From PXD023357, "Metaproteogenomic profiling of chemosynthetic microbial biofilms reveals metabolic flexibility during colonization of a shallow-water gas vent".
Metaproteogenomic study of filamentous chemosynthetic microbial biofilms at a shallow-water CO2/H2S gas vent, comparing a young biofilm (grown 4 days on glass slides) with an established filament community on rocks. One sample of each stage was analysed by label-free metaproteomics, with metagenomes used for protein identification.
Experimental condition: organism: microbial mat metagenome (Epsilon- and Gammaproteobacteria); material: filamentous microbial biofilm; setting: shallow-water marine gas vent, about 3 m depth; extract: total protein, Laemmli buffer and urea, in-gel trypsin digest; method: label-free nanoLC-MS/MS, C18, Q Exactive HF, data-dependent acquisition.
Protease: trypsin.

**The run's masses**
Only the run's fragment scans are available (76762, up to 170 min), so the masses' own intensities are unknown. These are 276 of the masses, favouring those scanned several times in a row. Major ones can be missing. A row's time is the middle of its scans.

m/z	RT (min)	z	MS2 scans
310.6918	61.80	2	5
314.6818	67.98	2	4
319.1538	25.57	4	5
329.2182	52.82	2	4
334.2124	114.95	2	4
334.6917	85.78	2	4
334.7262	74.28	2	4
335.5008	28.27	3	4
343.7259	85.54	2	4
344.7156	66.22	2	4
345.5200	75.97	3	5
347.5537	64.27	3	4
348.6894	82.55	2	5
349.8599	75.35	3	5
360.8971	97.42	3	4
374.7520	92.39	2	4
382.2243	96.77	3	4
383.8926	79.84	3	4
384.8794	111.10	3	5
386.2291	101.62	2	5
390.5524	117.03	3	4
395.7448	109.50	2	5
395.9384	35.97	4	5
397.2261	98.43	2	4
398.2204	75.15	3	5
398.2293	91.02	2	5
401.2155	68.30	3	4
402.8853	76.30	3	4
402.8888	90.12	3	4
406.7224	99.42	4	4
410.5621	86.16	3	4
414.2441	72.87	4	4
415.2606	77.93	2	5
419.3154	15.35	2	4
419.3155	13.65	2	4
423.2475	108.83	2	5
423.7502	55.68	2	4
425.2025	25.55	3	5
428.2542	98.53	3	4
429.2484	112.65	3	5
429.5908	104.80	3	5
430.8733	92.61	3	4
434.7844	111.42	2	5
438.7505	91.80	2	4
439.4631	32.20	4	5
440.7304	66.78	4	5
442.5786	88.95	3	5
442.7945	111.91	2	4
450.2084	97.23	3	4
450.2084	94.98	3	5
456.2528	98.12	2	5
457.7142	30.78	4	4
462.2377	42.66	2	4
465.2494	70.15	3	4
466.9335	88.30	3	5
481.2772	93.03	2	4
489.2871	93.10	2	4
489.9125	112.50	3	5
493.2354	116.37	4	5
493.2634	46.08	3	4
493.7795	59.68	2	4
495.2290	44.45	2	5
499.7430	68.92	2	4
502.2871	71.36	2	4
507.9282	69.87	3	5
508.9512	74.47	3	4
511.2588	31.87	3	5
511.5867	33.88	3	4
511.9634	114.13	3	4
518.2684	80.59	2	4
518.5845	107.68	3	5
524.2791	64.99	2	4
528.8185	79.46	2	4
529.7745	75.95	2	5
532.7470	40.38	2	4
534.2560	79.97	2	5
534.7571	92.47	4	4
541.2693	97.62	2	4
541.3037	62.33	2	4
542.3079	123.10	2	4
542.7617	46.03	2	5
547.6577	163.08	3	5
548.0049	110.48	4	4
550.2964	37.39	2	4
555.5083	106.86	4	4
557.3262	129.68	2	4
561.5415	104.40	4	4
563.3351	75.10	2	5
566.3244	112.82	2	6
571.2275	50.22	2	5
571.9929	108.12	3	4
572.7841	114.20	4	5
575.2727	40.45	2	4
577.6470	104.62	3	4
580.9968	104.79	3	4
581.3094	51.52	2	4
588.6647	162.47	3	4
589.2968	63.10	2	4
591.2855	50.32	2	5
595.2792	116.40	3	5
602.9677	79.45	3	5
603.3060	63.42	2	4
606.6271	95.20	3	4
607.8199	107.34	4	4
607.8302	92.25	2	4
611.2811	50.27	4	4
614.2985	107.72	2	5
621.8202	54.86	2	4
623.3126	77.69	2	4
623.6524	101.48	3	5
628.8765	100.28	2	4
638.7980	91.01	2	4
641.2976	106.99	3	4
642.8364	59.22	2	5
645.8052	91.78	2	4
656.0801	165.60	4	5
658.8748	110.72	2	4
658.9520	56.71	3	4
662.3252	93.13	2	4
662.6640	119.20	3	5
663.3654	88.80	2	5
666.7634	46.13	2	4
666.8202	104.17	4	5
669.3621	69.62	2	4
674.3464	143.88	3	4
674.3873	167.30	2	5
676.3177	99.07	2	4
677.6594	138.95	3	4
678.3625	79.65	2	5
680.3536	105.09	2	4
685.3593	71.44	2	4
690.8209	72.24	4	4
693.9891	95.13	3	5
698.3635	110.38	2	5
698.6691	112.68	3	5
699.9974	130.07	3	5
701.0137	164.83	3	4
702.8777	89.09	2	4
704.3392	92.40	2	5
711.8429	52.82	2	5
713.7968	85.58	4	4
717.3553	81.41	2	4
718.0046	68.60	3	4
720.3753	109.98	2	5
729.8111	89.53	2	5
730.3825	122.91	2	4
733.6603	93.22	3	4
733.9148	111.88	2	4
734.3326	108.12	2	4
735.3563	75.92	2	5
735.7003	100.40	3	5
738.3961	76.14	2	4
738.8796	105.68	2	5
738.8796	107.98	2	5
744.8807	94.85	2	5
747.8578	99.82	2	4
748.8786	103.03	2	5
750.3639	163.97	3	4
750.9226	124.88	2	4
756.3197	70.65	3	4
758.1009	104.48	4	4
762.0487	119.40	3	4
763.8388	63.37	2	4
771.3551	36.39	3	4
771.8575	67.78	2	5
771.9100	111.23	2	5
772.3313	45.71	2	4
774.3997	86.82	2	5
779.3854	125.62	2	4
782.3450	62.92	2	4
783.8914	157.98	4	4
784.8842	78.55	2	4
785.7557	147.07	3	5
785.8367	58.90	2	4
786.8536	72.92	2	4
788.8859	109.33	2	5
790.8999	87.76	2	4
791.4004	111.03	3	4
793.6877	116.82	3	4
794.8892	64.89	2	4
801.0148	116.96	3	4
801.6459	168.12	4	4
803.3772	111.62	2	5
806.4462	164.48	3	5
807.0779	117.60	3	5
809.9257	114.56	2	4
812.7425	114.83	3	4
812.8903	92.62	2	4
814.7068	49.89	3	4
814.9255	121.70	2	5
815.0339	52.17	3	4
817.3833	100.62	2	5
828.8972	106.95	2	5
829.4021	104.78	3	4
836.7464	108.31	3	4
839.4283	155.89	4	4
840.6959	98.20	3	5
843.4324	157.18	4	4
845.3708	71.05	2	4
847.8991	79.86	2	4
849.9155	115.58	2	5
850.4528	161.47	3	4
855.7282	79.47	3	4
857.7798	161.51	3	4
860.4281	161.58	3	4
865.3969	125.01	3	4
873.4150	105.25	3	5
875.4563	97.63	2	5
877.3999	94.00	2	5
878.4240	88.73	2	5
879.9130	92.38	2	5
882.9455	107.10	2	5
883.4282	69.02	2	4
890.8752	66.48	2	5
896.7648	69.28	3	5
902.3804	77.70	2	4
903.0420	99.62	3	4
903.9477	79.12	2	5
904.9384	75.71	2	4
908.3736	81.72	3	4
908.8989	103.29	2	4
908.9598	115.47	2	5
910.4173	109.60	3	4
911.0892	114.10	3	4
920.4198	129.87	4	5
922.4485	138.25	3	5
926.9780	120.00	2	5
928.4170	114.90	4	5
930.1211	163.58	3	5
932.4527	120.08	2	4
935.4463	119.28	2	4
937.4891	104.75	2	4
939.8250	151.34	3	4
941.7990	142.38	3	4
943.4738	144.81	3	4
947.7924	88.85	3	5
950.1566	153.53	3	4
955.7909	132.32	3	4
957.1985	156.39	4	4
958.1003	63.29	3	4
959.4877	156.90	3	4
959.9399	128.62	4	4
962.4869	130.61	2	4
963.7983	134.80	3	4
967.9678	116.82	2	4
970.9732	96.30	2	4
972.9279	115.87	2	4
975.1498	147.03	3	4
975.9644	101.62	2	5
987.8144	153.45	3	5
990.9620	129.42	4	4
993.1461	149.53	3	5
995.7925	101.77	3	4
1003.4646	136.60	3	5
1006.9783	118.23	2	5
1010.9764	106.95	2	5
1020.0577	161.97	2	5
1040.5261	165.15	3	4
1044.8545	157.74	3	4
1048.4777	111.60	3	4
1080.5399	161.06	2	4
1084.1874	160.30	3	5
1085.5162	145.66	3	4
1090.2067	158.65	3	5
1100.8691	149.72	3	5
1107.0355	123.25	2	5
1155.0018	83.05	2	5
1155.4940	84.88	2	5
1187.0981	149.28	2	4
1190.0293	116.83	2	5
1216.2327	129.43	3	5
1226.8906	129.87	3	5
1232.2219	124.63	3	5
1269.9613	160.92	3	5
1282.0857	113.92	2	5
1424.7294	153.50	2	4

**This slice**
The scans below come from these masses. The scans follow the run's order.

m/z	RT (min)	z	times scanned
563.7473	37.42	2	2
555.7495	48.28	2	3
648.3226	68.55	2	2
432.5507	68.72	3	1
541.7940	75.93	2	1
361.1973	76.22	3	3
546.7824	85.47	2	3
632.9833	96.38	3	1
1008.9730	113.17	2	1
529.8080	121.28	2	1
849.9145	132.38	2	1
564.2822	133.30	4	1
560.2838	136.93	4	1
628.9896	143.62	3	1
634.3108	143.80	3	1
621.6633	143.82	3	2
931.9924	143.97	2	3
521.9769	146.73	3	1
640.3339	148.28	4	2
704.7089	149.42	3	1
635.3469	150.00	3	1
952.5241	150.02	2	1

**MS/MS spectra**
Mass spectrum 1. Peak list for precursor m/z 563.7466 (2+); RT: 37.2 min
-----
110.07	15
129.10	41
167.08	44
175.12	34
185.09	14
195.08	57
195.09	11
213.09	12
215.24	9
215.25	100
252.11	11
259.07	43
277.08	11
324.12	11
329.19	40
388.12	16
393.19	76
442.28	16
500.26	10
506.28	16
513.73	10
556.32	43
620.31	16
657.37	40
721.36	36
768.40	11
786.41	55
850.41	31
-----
Match: EM[Oxidation]ETNIAM[Oxidation]R
Probability correct: 99%
Lower-ranked matches: none
Labelled peaks:
- 175.12: y1
- 213.09: b2-CH4SO
- 259.07: b2-H2O
- 277.08: b2
- 329.19: y3-CH4SO
- 388.12: b3-H2O
- 393.19: y3
- 442.28: y4-CH4SO
- 506.28: y4
- 556.32: y5-CH4SO
- 620.31: y5
- 657.37: y6-CH4SO
- 721.36: y6
- 786.41: y7-CH4SO
- 850.41: y7

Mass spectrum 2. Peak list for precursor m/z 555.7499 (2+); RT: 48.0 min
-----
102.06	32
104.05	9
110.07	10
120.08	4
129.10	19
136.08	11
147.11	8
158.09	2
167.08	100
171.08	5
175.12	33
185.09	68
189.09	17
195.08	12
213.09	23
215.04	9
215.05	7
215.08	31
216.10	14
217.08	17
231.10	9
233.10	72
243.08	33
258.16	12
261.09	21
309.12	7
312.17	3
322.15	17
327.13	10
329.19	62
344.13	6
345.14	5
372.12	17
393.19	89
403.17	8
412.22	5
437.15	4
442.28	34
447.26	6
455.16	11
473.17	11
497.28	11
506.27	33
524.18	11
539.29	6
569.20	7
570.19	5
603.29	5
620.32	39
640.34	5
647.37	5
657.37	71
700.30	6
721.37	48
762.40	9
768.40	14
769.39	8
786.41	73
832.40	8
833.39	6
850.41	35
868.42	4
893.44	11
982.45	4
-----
Compared with scan 1, the neutral mass is about 15.99 Da lighter. The peaks in common include that scan's y1, y3, y4, y5, y6 and y7. Shifted by that mass: scan 1's b2 to 261.09.
Match: EMETNIAM[Oxidation]R
Probability correct: 99%
Lower-ranked matches: none
Labelled peaks:
- 102.06: a1
- 104.05: Imm-M
- 158.09: y1-NH3
- 175.12: y1
- 233.10: a2
- 243.08: b2-H2O
- 258.16: y2-CH4SO
- 261.09: b2
- 322.15: y2
- 327.13: internal ETN-H2O
- 329.19: y3-CH4SO
- 345.14: internal ETN
- 372.12: b3-H2O
- 393.19: y3
- 442.28: y4-CH4SO
- 473.17: b4-H2O
- 506.27: y4
- 603.29: y5-NH3
- 620.32: y5
- 657.37: y6-CH4SO
- 700.30: b6-H2O
- 721.37: y6
- 786.41: y7-CH4SO
- 832.40: y7-H2O
- 833.39: y7-NH3
- 850.41: y7

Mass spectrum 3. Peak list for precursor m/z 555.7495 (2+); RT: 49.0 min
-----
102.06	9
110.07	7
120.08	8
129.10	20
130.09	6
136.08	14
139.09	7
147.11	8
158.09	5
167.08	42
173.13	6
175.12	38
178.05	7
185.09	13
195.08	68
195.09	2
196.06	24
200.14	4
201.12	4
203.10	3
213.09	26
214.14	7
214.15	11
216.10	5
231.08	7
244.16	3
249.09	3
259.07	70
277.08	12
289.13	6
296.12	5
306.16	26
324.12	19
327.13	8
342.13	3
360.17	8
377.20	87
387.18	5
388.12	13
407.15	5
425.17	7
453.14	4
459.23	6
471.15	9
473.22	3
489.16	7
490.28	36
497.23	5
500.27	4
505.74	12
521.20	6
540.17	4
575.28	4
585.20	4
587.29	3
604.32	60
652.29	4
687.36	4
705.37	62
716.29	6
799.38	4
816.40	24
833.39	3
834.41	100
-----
Relative to scan 1, this peptide measures about 15.99 Da lighter. Shared peaks include scan 1's b2 and y1. Moved by the same mass: that scan's y3 to 377.20, y4 to 490.28, y5 to 604.32, y6 to 705.37, y7 to 834.41.
Match: EM[Oxidation]ETNIAMR
Probability correct: 99%
Lower-ranked matches: none
Labelled peaks:
- 102.06: a1
- 158.09: y1-NH3
- 175.12: y1
- 213.09: b2-CH4SO
- 216.10: internal TN
- 249.09: a2
- 259.07: b2-H2O
- 277.08: b2
- 289.13: y2-NH3
- 306.16: y2
- 342.13: b3-CH4SO
- 360.17: y3-NH3
- 377.20: y3
- 388.12: b3-H2O
- 489.16: b4-H2O
- 490.28: y4
- 587.29: y5-NH3
- 604.32: y5
- 687.36: y6-H2O
- 705.37: y6
- 716.29: b6-H2O
- 816.40: y7-H2O
- 834.41: y7

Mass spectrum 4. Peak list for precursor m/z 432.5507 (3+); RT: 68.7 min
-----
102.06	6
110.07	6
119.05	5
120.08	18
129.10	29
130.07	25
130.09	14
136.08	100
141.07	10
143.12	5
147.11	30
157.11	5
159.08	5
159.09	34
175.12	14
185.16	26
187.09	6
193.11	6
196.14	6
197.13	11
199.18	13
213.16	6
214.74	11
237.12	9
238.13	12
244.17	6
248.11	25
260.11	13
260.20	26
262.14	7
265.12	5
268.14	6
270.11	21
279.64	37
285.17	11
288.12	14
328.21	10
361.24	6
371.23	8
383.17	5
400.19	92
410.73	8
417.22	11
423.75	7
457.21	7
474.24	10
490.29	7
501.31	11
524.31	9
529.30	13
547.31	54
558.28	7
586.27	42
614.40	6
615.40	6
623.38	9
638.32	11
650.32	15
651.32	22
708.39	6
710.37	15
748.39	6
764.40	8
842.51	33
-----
Match: RQDWYGTELK
Probability correct: 99%
Lower-ranked matches: none
Labelled peaks:
- 102.06: Imm-E
- 129.10: y1-H2O
- 130.09: y1-NH3
- 136.08: Imm-Y
- 141.07: internal GT-H2O
- 147.11: y1
- 159.08: internal GT
- 159.09: Imm-W
- 260.20: y2
- 268.14: b2-NH3
- 270.11: internal GTE-H2O
- 285.17: b2
- 288.12: internal GTE
- 371.23: y3-H2O
- 383.17: b3-NH3
- 400.19: b3
- 490.29: y4
- 529.30: y5-H2O
- 547.31: y5
- 558.28: a4
- 586.27: b4
- 710.37: y6

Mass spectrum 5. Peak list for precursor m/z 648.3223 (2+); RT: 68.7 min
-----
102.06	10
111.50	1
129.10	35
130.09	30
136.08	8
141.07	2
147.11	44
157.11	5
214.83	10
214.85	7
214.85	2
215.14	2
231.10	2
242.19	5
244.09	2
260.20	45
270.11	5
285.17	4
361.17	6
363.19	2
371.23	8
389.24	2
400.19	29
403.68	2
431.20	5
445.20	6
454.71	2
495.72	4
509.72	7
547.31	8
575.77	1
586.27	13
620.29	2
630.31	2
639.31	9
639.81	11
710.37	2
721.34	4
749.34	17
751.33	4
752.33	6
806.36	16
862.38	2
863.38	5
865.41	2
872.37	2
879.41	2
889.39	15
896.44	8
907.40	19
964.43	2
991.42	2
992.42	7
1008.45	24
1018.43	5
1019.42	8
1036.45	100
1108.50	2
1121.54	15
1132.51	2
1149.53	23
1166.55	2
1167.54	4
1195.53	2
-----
Same neutral mass as scan 4, in a different charge state and at about the same time. The peaks in common include that scan's b2, b3, b4, y1, y2, y5 and y6.
Match: RQDWYGTELK
Probability correct: 99%
Lower-ranked matches: none
Labelled peaks:
- 102.06: Imm-E
- 129.10: y1-H2O
- 130.09: y1-NH3
- 136.08: Imm-Y
- 147.11: y1
- 231.10: internal TE
- 242.19: y2-H2O
- 244.09: internal QD
- 260.20: y2
- 285.17: b2
- 371.23: y3-H2O
- 389.24: y3
- 400.19: b3
- 403.68: b6++
- 445.20: b7-H2O++
- 509.72: b8-H2O++
- 547.31: y5
- 586.27: b4
- 639.31: precursor-H2O++
- 639.81: precursor-NH3++
- 710.37: y6
- 721.34: a5
- 749.34: b5
- 806.36: b6
- 879.41: a7
- 889.39: b7-H2O
- 896.44: y7
- 907.40: b7
- 1008.45: a8
- 1018.43: b8-H2O
- 1019.42: b8-NH3
- 1036.45: b8
- 1121.54: a9
- 1132.51: b9-NH3
- 1149.53: b9

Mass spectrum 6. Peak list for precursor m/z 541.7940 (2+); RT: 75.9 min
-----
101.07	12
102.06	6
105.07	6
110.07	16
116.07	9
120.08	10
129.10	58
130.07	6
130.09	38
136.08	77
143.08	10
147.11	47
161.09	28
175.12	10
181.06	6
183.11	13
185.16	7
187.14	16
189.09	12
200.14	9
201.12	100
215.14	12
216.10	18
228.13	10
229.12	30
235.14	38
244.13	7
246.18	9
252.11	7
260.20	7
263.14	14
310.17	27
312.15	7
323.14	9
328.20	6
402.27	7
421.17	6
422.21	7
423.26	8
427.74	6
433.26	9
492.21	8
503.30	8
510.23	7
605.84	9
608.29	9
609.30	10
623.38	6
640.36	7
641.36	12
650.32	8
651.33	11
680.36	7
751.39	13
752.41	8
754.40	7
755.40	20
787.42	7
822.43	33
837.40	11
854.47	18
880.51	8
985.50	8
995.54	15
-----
Match: DLVNHAWVK with an M+1 precursor
Probability correct: 99%
Lower-ranked matches: none
Labelled peaks:
- 110.07: Imm-H
- 129.10: y1-H2O
- 130.09: y1-NH3
- 147.11: y1
- 201.12: a2
- 229.12: b2
- 246.18: y2
- 310.17: b3-H2O
- 323.14: internal NHA
- 422.21: internal VNHA
- 503.30: y4
- 640.36: y5
- 641.36: y5 isotope
- 650.32: b6
- 651.33: b6 isotope
- 754.40: y6
- 755.40: y6 isotope

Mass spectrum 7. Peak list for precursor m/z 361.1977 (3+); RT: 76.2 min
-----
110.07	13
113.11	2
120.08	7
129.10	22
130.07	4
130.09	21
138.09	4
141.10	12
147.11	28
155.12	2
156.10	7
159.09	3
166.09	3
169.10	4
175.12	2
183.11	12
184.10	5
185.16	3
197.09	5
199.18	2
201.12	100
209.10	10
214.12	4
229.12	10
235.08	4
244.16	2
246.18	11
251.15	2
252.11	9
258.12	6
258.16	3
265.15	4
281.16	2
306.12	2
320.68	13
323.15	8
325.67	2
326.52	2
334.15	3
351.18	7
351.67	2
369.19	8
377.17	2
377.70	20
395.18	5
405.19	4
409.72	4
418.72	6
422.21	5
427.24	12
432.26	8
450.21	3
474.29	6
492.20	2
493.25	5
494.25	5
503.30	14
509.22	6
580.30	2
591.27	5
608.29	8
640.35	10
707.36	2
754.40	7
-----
Match: DLVNHAWVK
Probability correct: 99%
Lower-ranked matches: none
Labelled peaks:
- 110.07: Imm-H
- 129.10: y1-H2O
- 130.09: y1-NH3
- 147.11: y1
- 159.09: Imm-W
- 201.12: a2
- 209.10: internal HA
- 214.12: internal VN
- 229.12: b2
- 246.18: y2
- 252.11: internal NH
- 258.12: internal AW
- 320.68: y5++
- 323.15: internal NHA
- 351.18: internal VNH
- 369.19: y6-NH3++
- 377.70: y6++
- 395.18: internal HAW
- 418.72: y7-NH3++
- 422.21: internal VNHA
- 427.24: y7++
- 432.26: y3
- 494.25: internal HAWV
- 503.30: y4
- 509.22: internal NHAW
- 640.35: y5
- 754.40: y6

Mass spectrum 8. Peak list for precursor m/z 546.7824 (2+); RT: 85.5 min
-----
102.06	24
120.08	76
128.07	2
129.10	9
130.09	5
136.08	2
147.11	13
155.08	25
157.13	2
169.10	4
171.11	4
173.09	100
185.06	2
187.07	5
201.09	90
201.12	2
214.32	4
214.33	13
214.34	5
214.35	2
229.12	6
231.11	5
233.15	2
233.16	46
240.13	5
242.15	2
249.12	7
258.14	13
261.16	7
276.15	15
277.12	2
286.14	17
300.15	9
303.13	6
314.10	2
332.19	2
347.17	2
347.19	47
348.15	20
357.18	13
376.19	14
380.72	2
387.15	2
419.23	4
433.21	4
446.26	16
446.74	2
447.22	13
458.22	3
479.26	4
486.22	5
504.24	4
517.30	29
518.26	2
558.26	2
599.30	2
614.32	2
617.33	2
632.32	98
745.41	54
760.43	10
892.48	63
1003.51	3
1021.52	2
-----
Match: AEFIDAVAEK
Probability correct: 99%
Lower-ranked matches: none
Labelled peaks:
- 102.06: Imm-E
- 120.08: Imm-F
- 129.10: y1-H2O
- 130.09: y1-NH3
- 147.11: y1
- 171.11: internal AV
- 173.09: a2
- 187.07: internal DA
- 201.09: b2
- 201.12: internal ID-CO
- 229.12: internal ID
- 233.16: internal FI-CO
- 242.15: internal AVA
- 249.12: internal EF-CO
- 258.14: y2-H2O
- 261.16: internal FI
- 276.15: y2
- 277.12: internal EF
- 286.14: internal DAV
- 300.15: internal IDA
- 347.19: y3
- 348.15: b3
- 357.18: internal DAVA
- 376.19: internal FID
- 446.26: y4
- 446.74: y8++
- 447.22: internal FIDA
- 517.30: y5
- 558.26: b5-H2O
- 614.32: y6-H2O
- 632.32: y6
- 745.41: y7
- 892.48: y8
- 1003.51: y9-H2O
- 1021.52: y9

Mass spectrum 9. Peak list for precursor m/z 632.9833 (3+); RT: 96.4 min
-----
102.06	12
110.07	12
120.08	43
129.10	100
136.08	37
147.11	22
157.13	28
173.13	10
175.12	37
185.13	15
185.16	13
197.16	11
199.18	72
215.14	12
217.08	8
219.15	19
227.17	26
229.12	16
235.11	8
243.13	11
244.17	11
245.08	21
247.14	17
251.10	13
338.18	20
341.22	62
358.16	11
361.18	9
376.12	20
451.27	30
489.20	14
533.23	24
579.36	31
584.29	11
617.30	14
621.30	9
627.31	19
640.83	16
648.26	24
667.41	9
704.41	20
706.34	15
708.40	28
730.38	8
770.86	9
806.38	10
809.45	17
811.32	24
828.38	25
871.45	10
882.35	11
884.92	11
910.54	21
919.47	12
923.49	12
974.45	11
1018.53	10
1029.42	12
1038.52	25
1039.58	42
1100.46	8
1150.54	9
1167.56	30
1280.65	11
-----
Match: KLDEMLEDNTEKLYR
Probability correct: 99%
Lower-ranked matches: none
Labelled peaks:
- 102.06: Imm-E
- 136.08: Imm-Y
- 175.12: y1
- 338.18: y2
- 358.16: internal LDE
- 376.12: internal DEM
- 451.27: y3
- 489.20: internal LDEM
- 579.36: y4
- 584.29: y9++
- 617.30: b5
- 627.31: precursor-NH3+++
- 640.83: y10++
- 706.34: y11++
- 708.40: y5
- 730.38: b6
- 770.86: y12++
- 809.45: y6
- 828.38: y13++
- 884.92: y14++
- 923.49: y7
- 974.45: b8
- 1038.52: y8
- 1150.54: y9-NH3
- 1167.56: y9
- 1280.65: y10

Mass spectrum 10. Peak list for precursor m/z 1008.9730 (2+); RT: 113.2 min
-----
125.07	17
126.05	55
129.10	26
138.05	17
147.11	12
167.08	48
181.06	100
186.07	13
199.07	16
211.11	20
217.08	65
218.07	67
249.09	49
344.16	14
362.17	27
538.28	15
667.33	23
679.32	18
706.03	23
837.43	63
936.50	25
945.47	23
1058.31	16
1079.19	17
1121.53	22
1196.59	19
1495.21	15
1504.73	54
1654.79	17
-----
Match: M[Oxidation]TITDENC[Carbamidomethyl]VVGIEYEVK with an M+1 precursor
Probability correct: 90%
Lower-ranked matches: none
Labelled peaks:
- 129.10: y1-H2O
- 147.11: y1
- 249.09: b2
- 344.16: b3-H2O
- 362.17: b3
- 538.28: y4
- 667.33: y5
- 837.43: y7
- 936.50: y8

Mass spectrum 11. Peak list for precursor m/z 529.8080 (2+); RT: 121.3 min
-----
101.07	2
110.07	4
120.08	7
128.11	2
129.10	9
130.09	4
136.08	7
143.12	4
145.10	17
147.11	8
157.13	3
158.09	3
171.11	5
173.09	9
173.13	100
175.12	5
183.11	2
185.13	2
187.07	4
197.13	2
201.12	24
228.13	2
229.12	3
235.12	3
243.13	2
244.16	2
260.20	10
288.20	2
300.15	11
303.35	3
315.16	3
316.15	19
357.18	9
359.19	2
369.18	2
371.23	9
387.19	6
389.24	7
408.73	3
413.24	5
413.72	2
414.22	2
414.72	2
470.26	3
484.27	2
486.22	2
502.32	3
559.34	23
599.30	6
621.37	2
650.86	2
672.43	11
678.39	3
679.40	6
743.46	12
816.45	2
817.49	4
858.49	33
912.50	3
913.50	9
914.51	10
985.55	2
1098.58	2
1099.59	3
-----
Match: SLDAIGIEIK
Probability correct: 99%
Lower-ranked matches: none
Labelled peaks:
- 129.10: y1-H2O
- 130.09: y1-NH3
- 143.12: internal IG-CO
- 147.11: y1
- 157.13: internal AI-CO
- 171.11: internal IG
- 173.13: a2
- 183.11: b2-H2O
- 185.13: internal AI
- 187.07: internal DA
- 201.12: b2
- 229.12: internal LD
- 243.13: internal IE
- 260.20: y2
- 300.15: internal LDA
- 316.15: b3
- 357.18: internal DAIG
- 359.19: a4
- 369.18: b4-H2O
- 371.23: y3-H2O
- 387.19: b4
- 389.24: y3
- 413.24: internal LDAI
- 502.32: y4
- 559.34: y5
- 672.43: y6
- 743.46: y7
- 858.49: y8
- 912.50: b9

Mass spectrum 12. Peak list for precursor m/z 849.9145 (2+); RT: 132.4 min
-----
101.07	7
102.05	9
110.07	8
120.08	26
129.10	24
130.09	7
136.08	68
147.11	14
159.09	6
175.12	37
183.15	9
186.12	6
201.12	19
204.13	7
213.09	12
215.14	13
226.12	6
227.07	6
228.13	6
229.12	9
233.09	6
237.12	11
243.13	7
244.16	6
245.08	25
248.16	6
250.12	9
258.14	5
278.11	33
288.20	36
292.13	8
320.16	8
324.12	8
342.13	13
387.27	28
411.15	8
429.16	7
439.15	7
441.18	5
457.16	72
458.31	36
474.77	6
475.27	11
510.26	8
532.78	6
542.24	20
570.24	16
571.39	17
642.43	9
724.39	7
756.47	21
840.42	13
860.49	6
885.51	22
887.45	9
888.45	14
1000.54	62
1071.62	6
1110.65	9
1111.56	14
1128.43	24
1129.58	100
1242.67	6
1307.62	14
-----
Match: [Gln->pyro-Glu]-QTEDIEDENALAVIR
Probability correct: 99%
Lower-ranked matches: none
Labelled peaks:
- 101.07: Imm-Q
- 102.05: Imm-E
- 175.12: y1
- 201.12: internal DI-CO
- 213.09: b2
- 215.14: internal IE-CO
- 227.07: internal ED-H2O
- 229.12: internal DI
- 243.13: internal IE
- 245.08: internal ED
- 288.20: y2
- 324.12: b3-H2O
- 342.13: b3
- 387.27: y3
- 429.16: a4
- 439.15: b4-H2O
- 457.16: b4
- 458.31: y4
- 542.24: a5
- 570.24: b5
- 571.39: y5
- 642.43: y6
- 756.47: y7
- 885.51: y8
- 1000.54: y9
- 1111.56: y10-H2O
- 1128.43: b10
- 1129.58: y10
- 1242.67: y11

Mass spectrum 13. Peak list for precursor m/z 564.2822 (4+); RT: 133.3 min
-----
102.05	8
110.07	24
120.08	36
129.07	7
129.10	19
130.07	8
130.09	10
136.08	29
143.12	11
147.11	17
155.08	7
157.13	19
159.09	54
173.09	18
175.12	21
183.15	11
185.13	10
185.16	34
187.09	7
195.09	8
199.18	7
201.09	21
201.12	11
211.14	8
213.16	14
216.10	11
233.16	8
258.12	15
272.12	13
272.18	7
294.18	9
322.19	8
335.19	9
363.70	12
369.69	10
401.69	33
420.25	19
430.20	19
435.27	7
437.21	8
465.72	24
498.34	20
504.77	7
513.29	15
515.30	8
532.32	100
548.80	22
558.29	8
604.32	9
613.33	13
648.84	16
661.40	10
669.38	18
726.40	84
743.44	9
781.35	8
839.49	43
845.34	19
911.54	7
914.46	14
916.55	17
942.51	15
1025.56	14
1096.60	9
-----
Match: AGPM[Oxidation]DKGDGIAEAWLGHPIFR
Probability correct: 99%
Lower-ranked matches: none
Labelled peaks:
- 102.05: Imm-E
- 110.07: Imm-H
- 120.08: Imm-F
- 129.07: b2
- 155.08: internal GP
- 157.13: internal IA-CO
- 159.09: Imm-W
- 173.09: internal AE-CO
- 175.12: y1
- 183.15: internal PI-CO
- 185.13: internal IA
- 195.09: internal GH
- 201.09: internal AE
- 211.14: internal PI
- 258.12: internal AW
- 272.12: internal AEA
- 322.19: y2
- 335.19: y5++
- 363.70: y6++
- 420.25: y7++
- 435.27: y3
- 504.77: y8-NH3++
- 513.29: y8++
- 515.30: y4-NH3
- 532.32: y4
- 548.80: y9++
- 604.32: y10-H2O++
- 613.33: y10++
- 648.84: y11++
- 669.38: y5
- 726.40: y6
- 781.35: b9-CH4SO
- 839.49: y7
- 845.34: b9
- 1025.56: y8
- 1096.60: y9

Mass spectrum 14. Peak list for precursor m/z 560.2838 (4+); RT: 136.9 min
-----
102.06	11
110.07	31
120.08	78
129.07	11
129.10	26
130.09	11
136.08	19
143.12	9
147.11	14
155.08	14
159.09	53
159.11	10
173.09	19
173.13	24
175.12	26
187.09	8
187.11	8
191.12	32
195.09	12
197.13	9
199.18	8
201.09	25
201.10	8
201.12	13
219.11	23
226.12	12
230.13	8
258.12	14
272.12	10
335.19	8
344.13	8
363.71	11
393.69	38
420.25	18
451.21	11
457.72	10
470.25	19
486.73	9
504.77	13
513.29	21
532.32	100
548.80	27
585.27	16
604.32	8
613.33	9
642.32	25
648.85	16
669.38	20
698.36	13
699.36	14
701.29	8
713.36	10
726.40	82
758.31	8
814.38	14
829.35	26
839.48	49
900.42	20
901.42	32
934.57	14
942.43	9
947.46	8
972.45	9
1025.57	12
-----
Compared with scan 13, this peptide measures about 15.99 Da lighter. Shared peaks include scan 13's y6++, y7, y7++, y8, y8++, y9++, y10++ and y11++. Shifted by that mass: that scan's b9 to 829.35.
Match: AGPMDKGDGIAEAWLGHPIFR
Probability correct: 99%
Lower-ranked matches: none
Labelled peaks:
- 102.06: Imm-E
- 110.07: Imm-H
- 120.08: Imm-F
- 129.07: b2
- 155.08: internal GP
- 159.09: Imm-W
- 173.09: internal AE-CO
- 175.12: y1
- 195.09: internal GH
- 201.09: internal AE
- 226.12: b3
- 230.13: internal AW-CO
- 258.12: internal AW
- 272.12: internal AEA
- 335.19: y5++
- 344.13: internal PMD
- 363.71: y6++
- 420.25: y7++
- 504.77: y8-NH3++
- 513.29: y8++
- 532.32: y4
- 548.80: y9++
- 604.32: y10-H2O++
- 613.33: y10++
- 648.85: y11++
- 669.38: y5
- 726.40: y6
- 829.35: b9
- 839.48: y7
- 942.43: b10
- 1025.57: y8

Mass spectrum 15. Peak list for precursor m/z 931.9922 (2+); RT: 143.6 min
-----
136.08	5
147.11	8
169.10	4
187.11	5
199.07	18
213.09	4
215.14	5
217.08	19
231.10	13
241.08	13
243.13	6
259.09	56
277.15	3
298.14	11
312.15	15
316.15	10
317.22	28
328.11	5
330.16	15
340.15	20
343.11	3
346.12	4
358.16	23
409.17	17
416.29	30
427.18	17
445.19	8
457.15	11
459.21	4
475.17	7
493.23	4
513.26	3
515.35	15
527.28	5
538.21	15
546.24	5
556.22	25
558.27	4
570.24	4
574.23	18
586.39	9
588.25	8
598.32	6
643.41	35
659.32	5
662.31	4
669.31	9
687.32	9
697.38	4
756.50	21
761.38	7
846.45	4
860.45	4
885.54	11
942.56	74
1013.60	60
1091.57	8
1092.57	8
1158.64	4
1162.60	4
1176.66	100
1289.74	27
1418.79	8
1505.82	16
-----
Match: EEVSEIYAGEIGAVVGLK
Probability correct: 99%
Lower-ranked matches: none
Labelled peaks:
- 136.08: Imm-Y
- 147.11: y1
- 169.10: internal VS-H2O
- 187.11: internal VS
- 199.07: internal SE-H2O
- 215.14: internal EI-CO
- 217.08: internal SE
- 231.10: a2
- 241.08: b2-H2O
- 243.13: internal EI
- 259.09: b2
- 277.15: internal IY
- 298.14: internal EVS-H2O
- 316.15: internal EVS
- 317.22: y3
- 330.16: a3
- 340.15: b3-H2O
- 358.16: b3
- 416.29: y4
- 427.18: b4-H2O
- 445.19: b4
- 493.23: internal SEIY
- 515.35: y5
- 556.22: b5-H2O
- 574.23: b5
- 586.39: y6
- 643.41: y7
- 659.32: a6
- 669.31: b6-H2O
- 687.32: b6
- 756.50: y8
- 885.54: y9
- 942.56: y10
- 1013.60: y11
- 1158.64: y12-H2O
- 1176.66: y12
- 1289.74: y13
- 1418.79: y14
- 1505.82: y15

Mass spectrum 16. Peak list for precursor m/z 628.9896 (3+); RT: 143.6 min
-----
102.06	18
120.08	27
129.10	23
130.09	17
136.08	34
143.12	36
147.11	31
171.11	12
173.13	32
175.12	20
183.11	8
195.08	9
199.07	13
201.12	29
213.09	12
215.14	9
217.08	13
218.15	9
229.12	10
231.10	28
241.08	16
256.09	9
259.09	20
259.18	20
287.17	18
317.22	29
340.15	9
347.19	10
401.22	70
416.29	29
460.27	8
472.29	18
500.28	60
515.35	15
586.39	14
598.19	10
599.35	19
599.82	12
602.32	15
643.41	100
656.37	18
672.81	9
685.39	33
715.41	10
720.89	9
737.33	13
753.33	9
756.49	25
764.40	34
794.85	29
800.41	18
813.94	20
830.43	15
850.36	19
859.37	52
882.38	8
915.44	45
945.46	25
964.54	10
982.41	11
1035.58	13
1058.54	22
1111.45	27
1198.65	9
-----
Against scan 15, this peptide measures about 21.98 Da heavier. Recurring here: scan 15's b2, y1, y3, y4, y5, y6, y7 and y8. Moved by the same mass: that scan's y10 to 964.54, y11 to 1035.58, y12 to 1198.65.
Match: EEVSEIYAGEIGAVVGLK and a sodium ion in place of a proton (+21.982 Da), position not fixed by the fragments
Probability correct: 90%
Lower-ranked matches: none
Labelled peaks:
- 102.06: a1
- 129.10: y1-H2O
- 130.09: y1-NH3
- 136.08: Imm-Y
- 147.11: y1
- 231.10: a2
- 241.08: b2-H2O
- 259.09: b2
- 317.22: y3
- 340.15: b3-H2O
- 416.29: y4
- 515.35: y5
- 586.39: y6
- 599.82: y12++
- 643.41: y7
- 656.37: y13++
- 720.89: y14++
- 756.49: y8
- 764.40: y15++
- 813.94: y16++
- 964.54: y10
- 1035.58: y11
- 1111.45: b10-H2O
- 1198.65: y12

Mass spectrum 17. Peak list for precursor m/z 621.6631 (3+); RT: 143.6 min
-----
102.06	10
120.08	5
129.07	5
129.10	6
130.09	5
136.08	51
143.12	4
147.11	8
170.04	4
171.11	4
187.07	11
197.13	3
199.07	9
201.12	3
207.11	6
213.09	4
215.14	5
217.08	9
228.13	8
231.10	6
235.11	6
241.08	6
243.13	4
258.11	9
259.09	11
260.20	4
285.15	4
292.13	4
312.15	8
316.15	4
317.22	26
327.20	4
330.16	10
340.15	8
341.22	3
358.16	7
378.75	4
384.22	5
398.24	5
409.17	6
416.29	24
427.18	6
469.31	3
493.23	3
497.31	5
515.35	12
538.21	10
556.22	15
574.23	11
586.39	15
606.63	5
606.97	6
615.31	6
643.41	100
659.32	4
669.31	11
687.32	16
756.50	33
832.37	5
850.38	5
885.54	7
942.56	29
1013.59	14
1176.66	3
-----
Same neutral mass as scan 15, at another charge and at about the same time. Recurring here: that scan's y5, y6, y7, y8, y9, y10, y11 and y12.
Match: EEVSEIYAGEIGAVVGLK
Probability correct: 99%
Lower-ranked matches: none
Labelled peaks:
- 102.06: a1
- 129.07: internal AG
- 129.10: y1-H2O
- 130.09: y1-NH3
- 136.08: Imm-Y
- 143.12: internal IG-CO
- 147.11: y1
- 171.11: internal IG
- 187.07: internal GE
- 199.07: internal SE-H2O
- 207.11: internal YA-CO
- 215.14: internal EI-CO
- 217.08: internal SE
- 228.13: internal GAV
- 231.10: a2
- 235.11: internal YA
- 241.08: b2-H2O
- 243.13: internal EI
- 258.11: internal AGE
- 259.09: b2
- 260.20: y2
- 292.13: internal YAG
- 316.15: internal EVS
- 317.22: y3
- 327.20: internal GAVV
- 330.16: a3
- 340.15: b3-H2O
- 341.22: internal IGAV
- 358.16: b3
- 378.75: y8++
- 416.29: y4
- 427.18: b4-H2O
- 493.23: internal SEIY
- 515.35: y5
- 556.22: b5-H2O
- 574.23: b5
- 586.39: y6
- 643.41: y7
- 659.32: a6
- 669.31: b6-H2O
- 687.32: b6
- 756.50: y8
- 832.37: b7-H2O
- 850.38: b7
- 885.54: y9
- 942.56: y10
- 1013.59: y11
- 1176.66: y12

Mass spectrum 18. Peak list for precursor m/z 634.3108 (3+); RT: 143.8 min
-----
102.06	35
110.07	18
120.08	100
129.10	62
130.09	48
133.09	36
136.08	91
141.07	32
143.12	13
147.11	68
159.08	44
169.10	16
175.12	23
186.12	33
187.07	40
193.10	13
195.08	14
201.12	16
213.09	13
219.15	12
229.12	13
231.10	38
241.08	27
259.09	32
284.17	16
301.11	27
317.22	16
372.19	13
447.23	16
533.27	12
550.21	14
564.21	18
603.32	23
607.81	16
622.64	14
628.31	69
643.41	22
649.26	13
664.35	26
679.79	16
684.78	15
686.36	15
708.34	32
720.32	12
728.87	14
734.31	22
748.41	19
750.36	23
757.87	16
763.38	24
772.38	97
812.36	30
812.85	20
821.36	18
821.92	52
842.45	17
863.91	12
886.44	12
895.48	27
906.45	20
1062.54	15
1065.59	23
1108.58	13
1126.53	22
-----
Against scan 15, this peptide measures about 37.94 Da heavier. Recurring here: that scan's b2, y1, y3 and y7.
Match: EEVSEIYAGEIGAVVGLK and a calcium ion in place of two protons (+37.947 Da), position not fixed by the fragments
Probability correct: 90%
Lower-ranked matches: none
Labelled peaks:
- 102.06: a1
- 129.10: y1-H2O
- 130.09: y1-NH3
- 136.08: Imm-Y
- 147.11: y1
- 201.12: internal EV-CO
- 229.12: internal EV
- 231.10: a2
- 241.08: b2-H2O
- 259.09: b2
- 317.22: y3
- 607.81: y12++
- 628.31: precursor-H2O+++
- 643.41: y7
- 664.35: y13++
- 728.87: y14++
- 763.38: y15-H2O++
- 772.38: y15++
- 821.92: y16++
- 886.44: y17++
- 906.45: y9-NH3

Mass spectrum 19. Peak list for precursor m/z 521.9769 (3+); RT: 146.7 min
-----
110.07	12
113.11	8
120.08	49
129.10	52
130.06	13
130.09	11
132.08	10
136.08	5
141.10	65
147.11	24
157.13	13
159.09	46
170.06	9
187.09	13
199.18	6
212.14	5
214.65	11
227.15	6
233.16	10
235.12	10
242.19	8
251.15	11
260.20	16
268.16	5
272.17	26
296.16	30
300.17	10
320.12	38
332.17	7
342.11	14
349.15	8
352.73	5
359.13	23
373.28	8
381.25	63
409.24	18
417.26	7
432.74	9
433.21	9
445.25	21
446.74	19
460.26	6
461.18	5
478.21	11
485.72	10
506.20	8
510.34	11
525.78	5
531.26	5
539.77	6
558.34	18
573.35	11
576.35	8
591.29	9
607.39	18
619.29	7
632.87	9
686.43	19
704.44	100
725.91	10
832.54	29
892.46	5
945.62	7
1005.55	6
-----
Match: IWGDFIKPPHLIK
Probability correct: 90%
Lower-ranked matches: none
Labelled peaks:
- 110.07: Imm-H
- 120.08: Imm-F
- 129.10: y1-H2O
- 130.09: y1-NH3
- 147.11: y1
- 159.09: Imm-W
- 242.19: y2-H2O
- 260.20: y2
- 272.17: a2
- 300.17: b2
- 320.12: internal GDF
- 332.17: internal PPH
- 352.73: y6++
- 359.13: internal WGD
- 373.28: y3
- 433.21: internal GDFI
- 445.25: internal PPHL
- 460.26: internal KPPH
- 506.20: internal WGDF
- 510.34: y4
- 558.34: internal PPHLI
- 591.29: a5
- 607.39: y5
- 619.29: b5
- 632.87: y11++
- 704.44: y6
- 725.91: y12++
- 832.54: y7
- 945.62: y8

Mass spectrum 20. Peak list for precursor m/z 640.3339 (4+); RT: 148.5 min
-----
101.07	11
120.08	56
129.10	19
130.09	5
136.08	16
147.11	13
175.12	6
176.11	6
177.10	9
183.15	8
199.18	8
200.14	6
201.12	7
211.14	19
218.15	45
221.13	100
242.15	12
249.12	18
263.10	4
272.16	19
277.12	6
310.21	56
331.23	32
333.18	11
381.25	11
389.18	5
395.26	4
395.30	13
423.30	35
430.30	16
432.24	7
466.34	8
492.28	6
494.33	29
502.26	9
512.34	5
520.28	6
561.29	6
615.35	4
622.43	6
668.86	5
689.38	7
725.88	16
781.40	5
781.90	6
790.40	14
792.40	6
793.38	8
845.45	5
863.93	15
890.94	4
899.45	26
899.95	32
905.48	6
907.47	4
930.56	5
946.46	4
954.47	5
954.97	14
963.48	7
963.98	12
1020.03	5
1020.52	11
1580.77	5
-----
Match: TFTGIIQAFENYQDKLKEVGT[Formyl]K
Probability correct: 90%
Lower-ranked matches: none
Labelled peaks:
- 101.07: Imm-Q
- 120.08: Imm-F
- 129.10: y1-H2O
- 130.09: y1-NH3
- 136.08: Imm-Y
- 147.11: y1
- 221.13: a2
- 242.15: internal IQ
- 249.12: b2
- 272.16: internal TGI
- 277.12: internal FE
- 333.18: y3
- 389.18: b4-H2O
- 432.24: y4
- 492.28: a5
- 502.26: b5-H2O
- 520.28: b5
- 561.29: y5
- 615.35: b6-H2O
- 668.86: y11++
- 689.38: y6
- 725.88: y12++
- 781.40: y13-H2O++
- 781.90: y13-H2O++ isotope
- 790.40: y13++
- 863.93: y14++
- 890.94: y15-NH3++
- 899.45: y15++
- 899.95: y15++ isotope
- 930.56: y8
- 954.47: y16-H2O++
- 954.97: y16-NH3++
- 963.48: y16++
- 963.98: y16++ isotope
- 1020.03: y17++
- 1020.52: y17++ isotope

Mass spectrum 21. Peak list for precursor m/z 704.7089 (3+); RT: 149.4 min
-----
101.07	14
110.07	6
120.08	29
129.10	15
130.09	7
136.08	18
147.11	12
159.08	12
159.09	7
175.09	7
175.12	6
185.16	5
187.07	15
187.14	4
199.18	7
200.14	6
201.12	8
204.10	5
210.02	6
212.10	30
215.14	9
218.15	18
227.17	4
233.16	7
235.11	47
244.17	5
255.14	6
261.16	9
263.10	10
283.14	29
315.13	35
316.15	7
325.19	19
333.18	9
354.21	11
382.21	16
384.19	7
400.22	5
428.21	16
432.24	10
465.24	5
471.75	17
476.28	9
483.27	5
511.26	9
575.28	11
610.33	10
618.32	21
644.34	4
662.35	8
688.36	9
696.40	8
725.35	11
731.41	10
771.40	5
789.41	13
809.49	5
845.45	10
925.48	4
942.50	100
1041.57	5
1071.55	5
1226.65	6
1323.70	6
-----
Match: DAQIFLTPGGAVPNIWVDAK
Probability correct: 99%
Lower-ranked matches: none
Labelled peaks:
- 101.07: Imm-Q
- 120.08: Imm-F
- 129.10: y1-H2O
- 130.09: y1-NH3
- 147.11: y1
- 159.08: a2
- 159.09: Imm-W
- 187.07: b2
- 187.14: internal LT-CO
- 200.14: y2-H2O
- 201.12: y2-NH3
- 212.10: internal PN
- 215.14: internal LT
- 218.15: y2
- 233.16: internal IF-CO
- 261.16: internal IF
- 283.14: internal PGGA
- 315.13: b3
- 316.15: y3-NH3
- 325.19: internal PNI
- 333.18: y3
- 382.21: internal AVPN
- 400.22: a4
- 428.21: b4
- 432.24: y4
- 471.75: y8++
- 511.26: internal PNIW
- 575.28: b5
- 610.33: internal PNIWV
- 618.32: y5
- 662.35: y13++
- 688.36: b6
- 731.41: y6
- 771.40: b7-H2O
- 789.41: b7
- 845.45: y7
- 925.48: b9-H2O
- 942.50: y8
- 1041.57: y9
- 1071.55: b11
- 1226.65: y12
- 1323.70: y13

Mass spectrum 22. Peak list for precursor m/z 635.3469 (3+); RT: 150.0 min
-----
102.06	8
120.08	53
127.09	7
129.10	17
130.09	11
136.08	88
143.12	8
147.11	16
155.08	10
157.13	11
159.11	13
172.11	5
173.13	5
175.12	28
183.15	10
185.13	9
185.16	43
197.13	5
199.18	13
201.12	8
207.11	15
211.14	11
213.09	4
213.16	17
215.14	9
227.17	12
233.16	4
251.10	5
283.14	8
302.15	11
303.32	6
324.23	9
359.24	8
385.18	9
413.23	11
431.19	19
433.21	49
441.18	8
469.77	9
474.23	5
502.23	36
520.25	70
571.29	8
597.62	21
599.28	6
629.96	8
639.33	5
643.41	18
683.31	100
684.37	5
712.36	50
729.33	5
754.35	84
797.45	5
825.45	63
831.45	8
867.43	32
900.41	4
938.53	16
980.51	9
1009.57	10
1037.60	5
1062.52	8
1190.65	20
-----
Match: LVPGFEAPILLAYSGSNR
Probability correct: 99%
Lower-ranked matches: none
Labelled peaks:
- 102.06: Imm-E
- 120.08: Imm-F
- 127.09: internal PG-CO
- 136.08: Imm-Y
- 155.08: internal PG
- 157.13: internal LA-CO
- 175.12: y1
- 183.15: internal PI-CO
- 185.13: internal LA
- 185.16: a2
- 197.13: internal VP
- 199.18: internal IL-CO
- 211.14: internal PI
- 213.16: b2
- 227.17: internal IL
- 251.10: internal YS
- 302.15: internal PGF
- 324.23: internal PIL
- 431.19: internal PGFE
- 433.21: y4
- 502.23: internal PGFEA
- 520.25: y5
- 599.28: internal PGFEAP
- 683.31: y6
- 754.35: y7
- 867.43: y8
- 980.51: y9
- 1037.60: b10
- 1190.65: y11

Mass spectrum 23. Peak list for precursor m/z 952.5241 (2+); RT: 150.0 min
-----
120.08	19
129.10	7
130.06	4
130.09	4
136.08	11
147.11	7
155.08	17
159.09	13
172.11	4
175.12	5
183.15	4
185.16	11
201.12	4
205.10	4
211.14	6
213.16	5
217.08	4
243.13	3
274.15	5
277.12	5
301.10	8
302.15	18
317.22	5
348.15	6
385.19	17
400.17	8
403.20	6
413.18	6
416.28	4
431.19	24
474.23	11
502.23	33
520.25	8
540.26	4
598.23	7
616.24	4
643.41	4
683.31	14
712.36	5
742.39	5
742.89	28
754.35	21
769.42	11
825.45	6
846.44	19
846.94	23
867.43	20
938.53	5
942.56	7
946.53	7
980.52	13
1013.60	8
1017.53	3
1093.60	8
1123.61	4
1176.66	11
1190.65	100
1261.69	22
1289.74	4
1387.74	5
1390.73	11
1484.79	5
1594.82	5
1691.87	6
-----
The same neutral mass as scan 22, in a different charge state and at about the same time. Recurring here: scan 22's b2, y1, y5, y6, y7, y8, y9 and y11.
Match: LVPGFEAPILLAYSGSNR
Probability correct: 90%
Lower-ranked matches: none
Labelled peaks:
- 120.08: Imm-F
- 136.08: Imm-Y
- 155.08: internal PG
- 175.12: y1
- 183.15: internal PI-CO
- 185.16: a2
- 205.10: internal GF
- 211.14: internal PI
- 213.16: b2
- 277.12: internal FE
- 302.15: internal PGF
- 348.15: internal FEA
- 431.19: internal PGFE
- 502.23: internal PGFEA
- 520.25: y5
- 683.31: y6
- 754.35: y7
- 846.44: y16++
- 846.94: y16++ isotope
- 867.43: y8
- 980.52: y9
- 1093.60: y10
- 1190.65: y11
- 1261.69: y12
- 1390.73: y13
- 1594.82: y15
- 1691.87: y16

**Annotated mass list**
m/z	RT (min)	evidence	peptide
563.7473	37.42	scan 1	EM[Oxidation]ETNIAM[Oxidation]R
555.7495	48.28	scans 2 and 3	EM[Oxidation]ETNIAMR
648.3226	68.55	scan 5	RQDWYGTELK
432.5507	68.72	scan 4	RQDWYGTELK
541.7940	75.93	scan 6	DLVNHAWVK with an M+1 precursor
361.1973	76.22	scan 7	DLVNHAWVK
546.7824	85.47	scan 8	AEFIDAVAEK
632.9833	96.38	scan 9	KLDEMLEDNTEKLYR
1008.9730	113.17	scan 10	M[Oxidation]TITDENC[Carbamidomethyl]VVGIEYEVK with an M+1 precursor
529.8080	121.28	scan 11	SLDAIGIEIK
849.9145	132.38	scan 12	[Gln->pyro-Glu]-QTEDIEDENALAVIR
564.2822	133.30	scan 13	AGPM[Oxidation]DKGDGIAEAWLGHPIFR
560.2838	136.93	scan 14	AGPMDKGDGIAEAWLGHPIFR
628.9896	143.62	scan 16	EEVSEIYAGEIGAVVGLK + a sodium ion in place of a proton (+21.982 Da) (site open)
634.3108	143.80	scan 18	EEVSEIYAGEIGAVVGLK with a calcium ion in place of two protons (+37.947 Da); the site is not settled
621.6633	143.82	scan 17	EEVSEIYAGEIGAVVGLK
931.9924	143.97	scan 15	EEVSEIYAGEIGAVVGLK
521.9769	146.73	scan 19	IWGDFIKPPHLIK
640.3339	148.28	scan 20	TFTGIIQAFENYQDKLKEVGT[Formyl]K
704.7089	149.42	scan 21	DAQIFLTPGGAVPNIWVDAK
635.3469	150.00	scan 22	LVPGFEAPILLAYSGSNR
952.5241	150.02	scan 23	LVPGFEAPILLAYSGSNR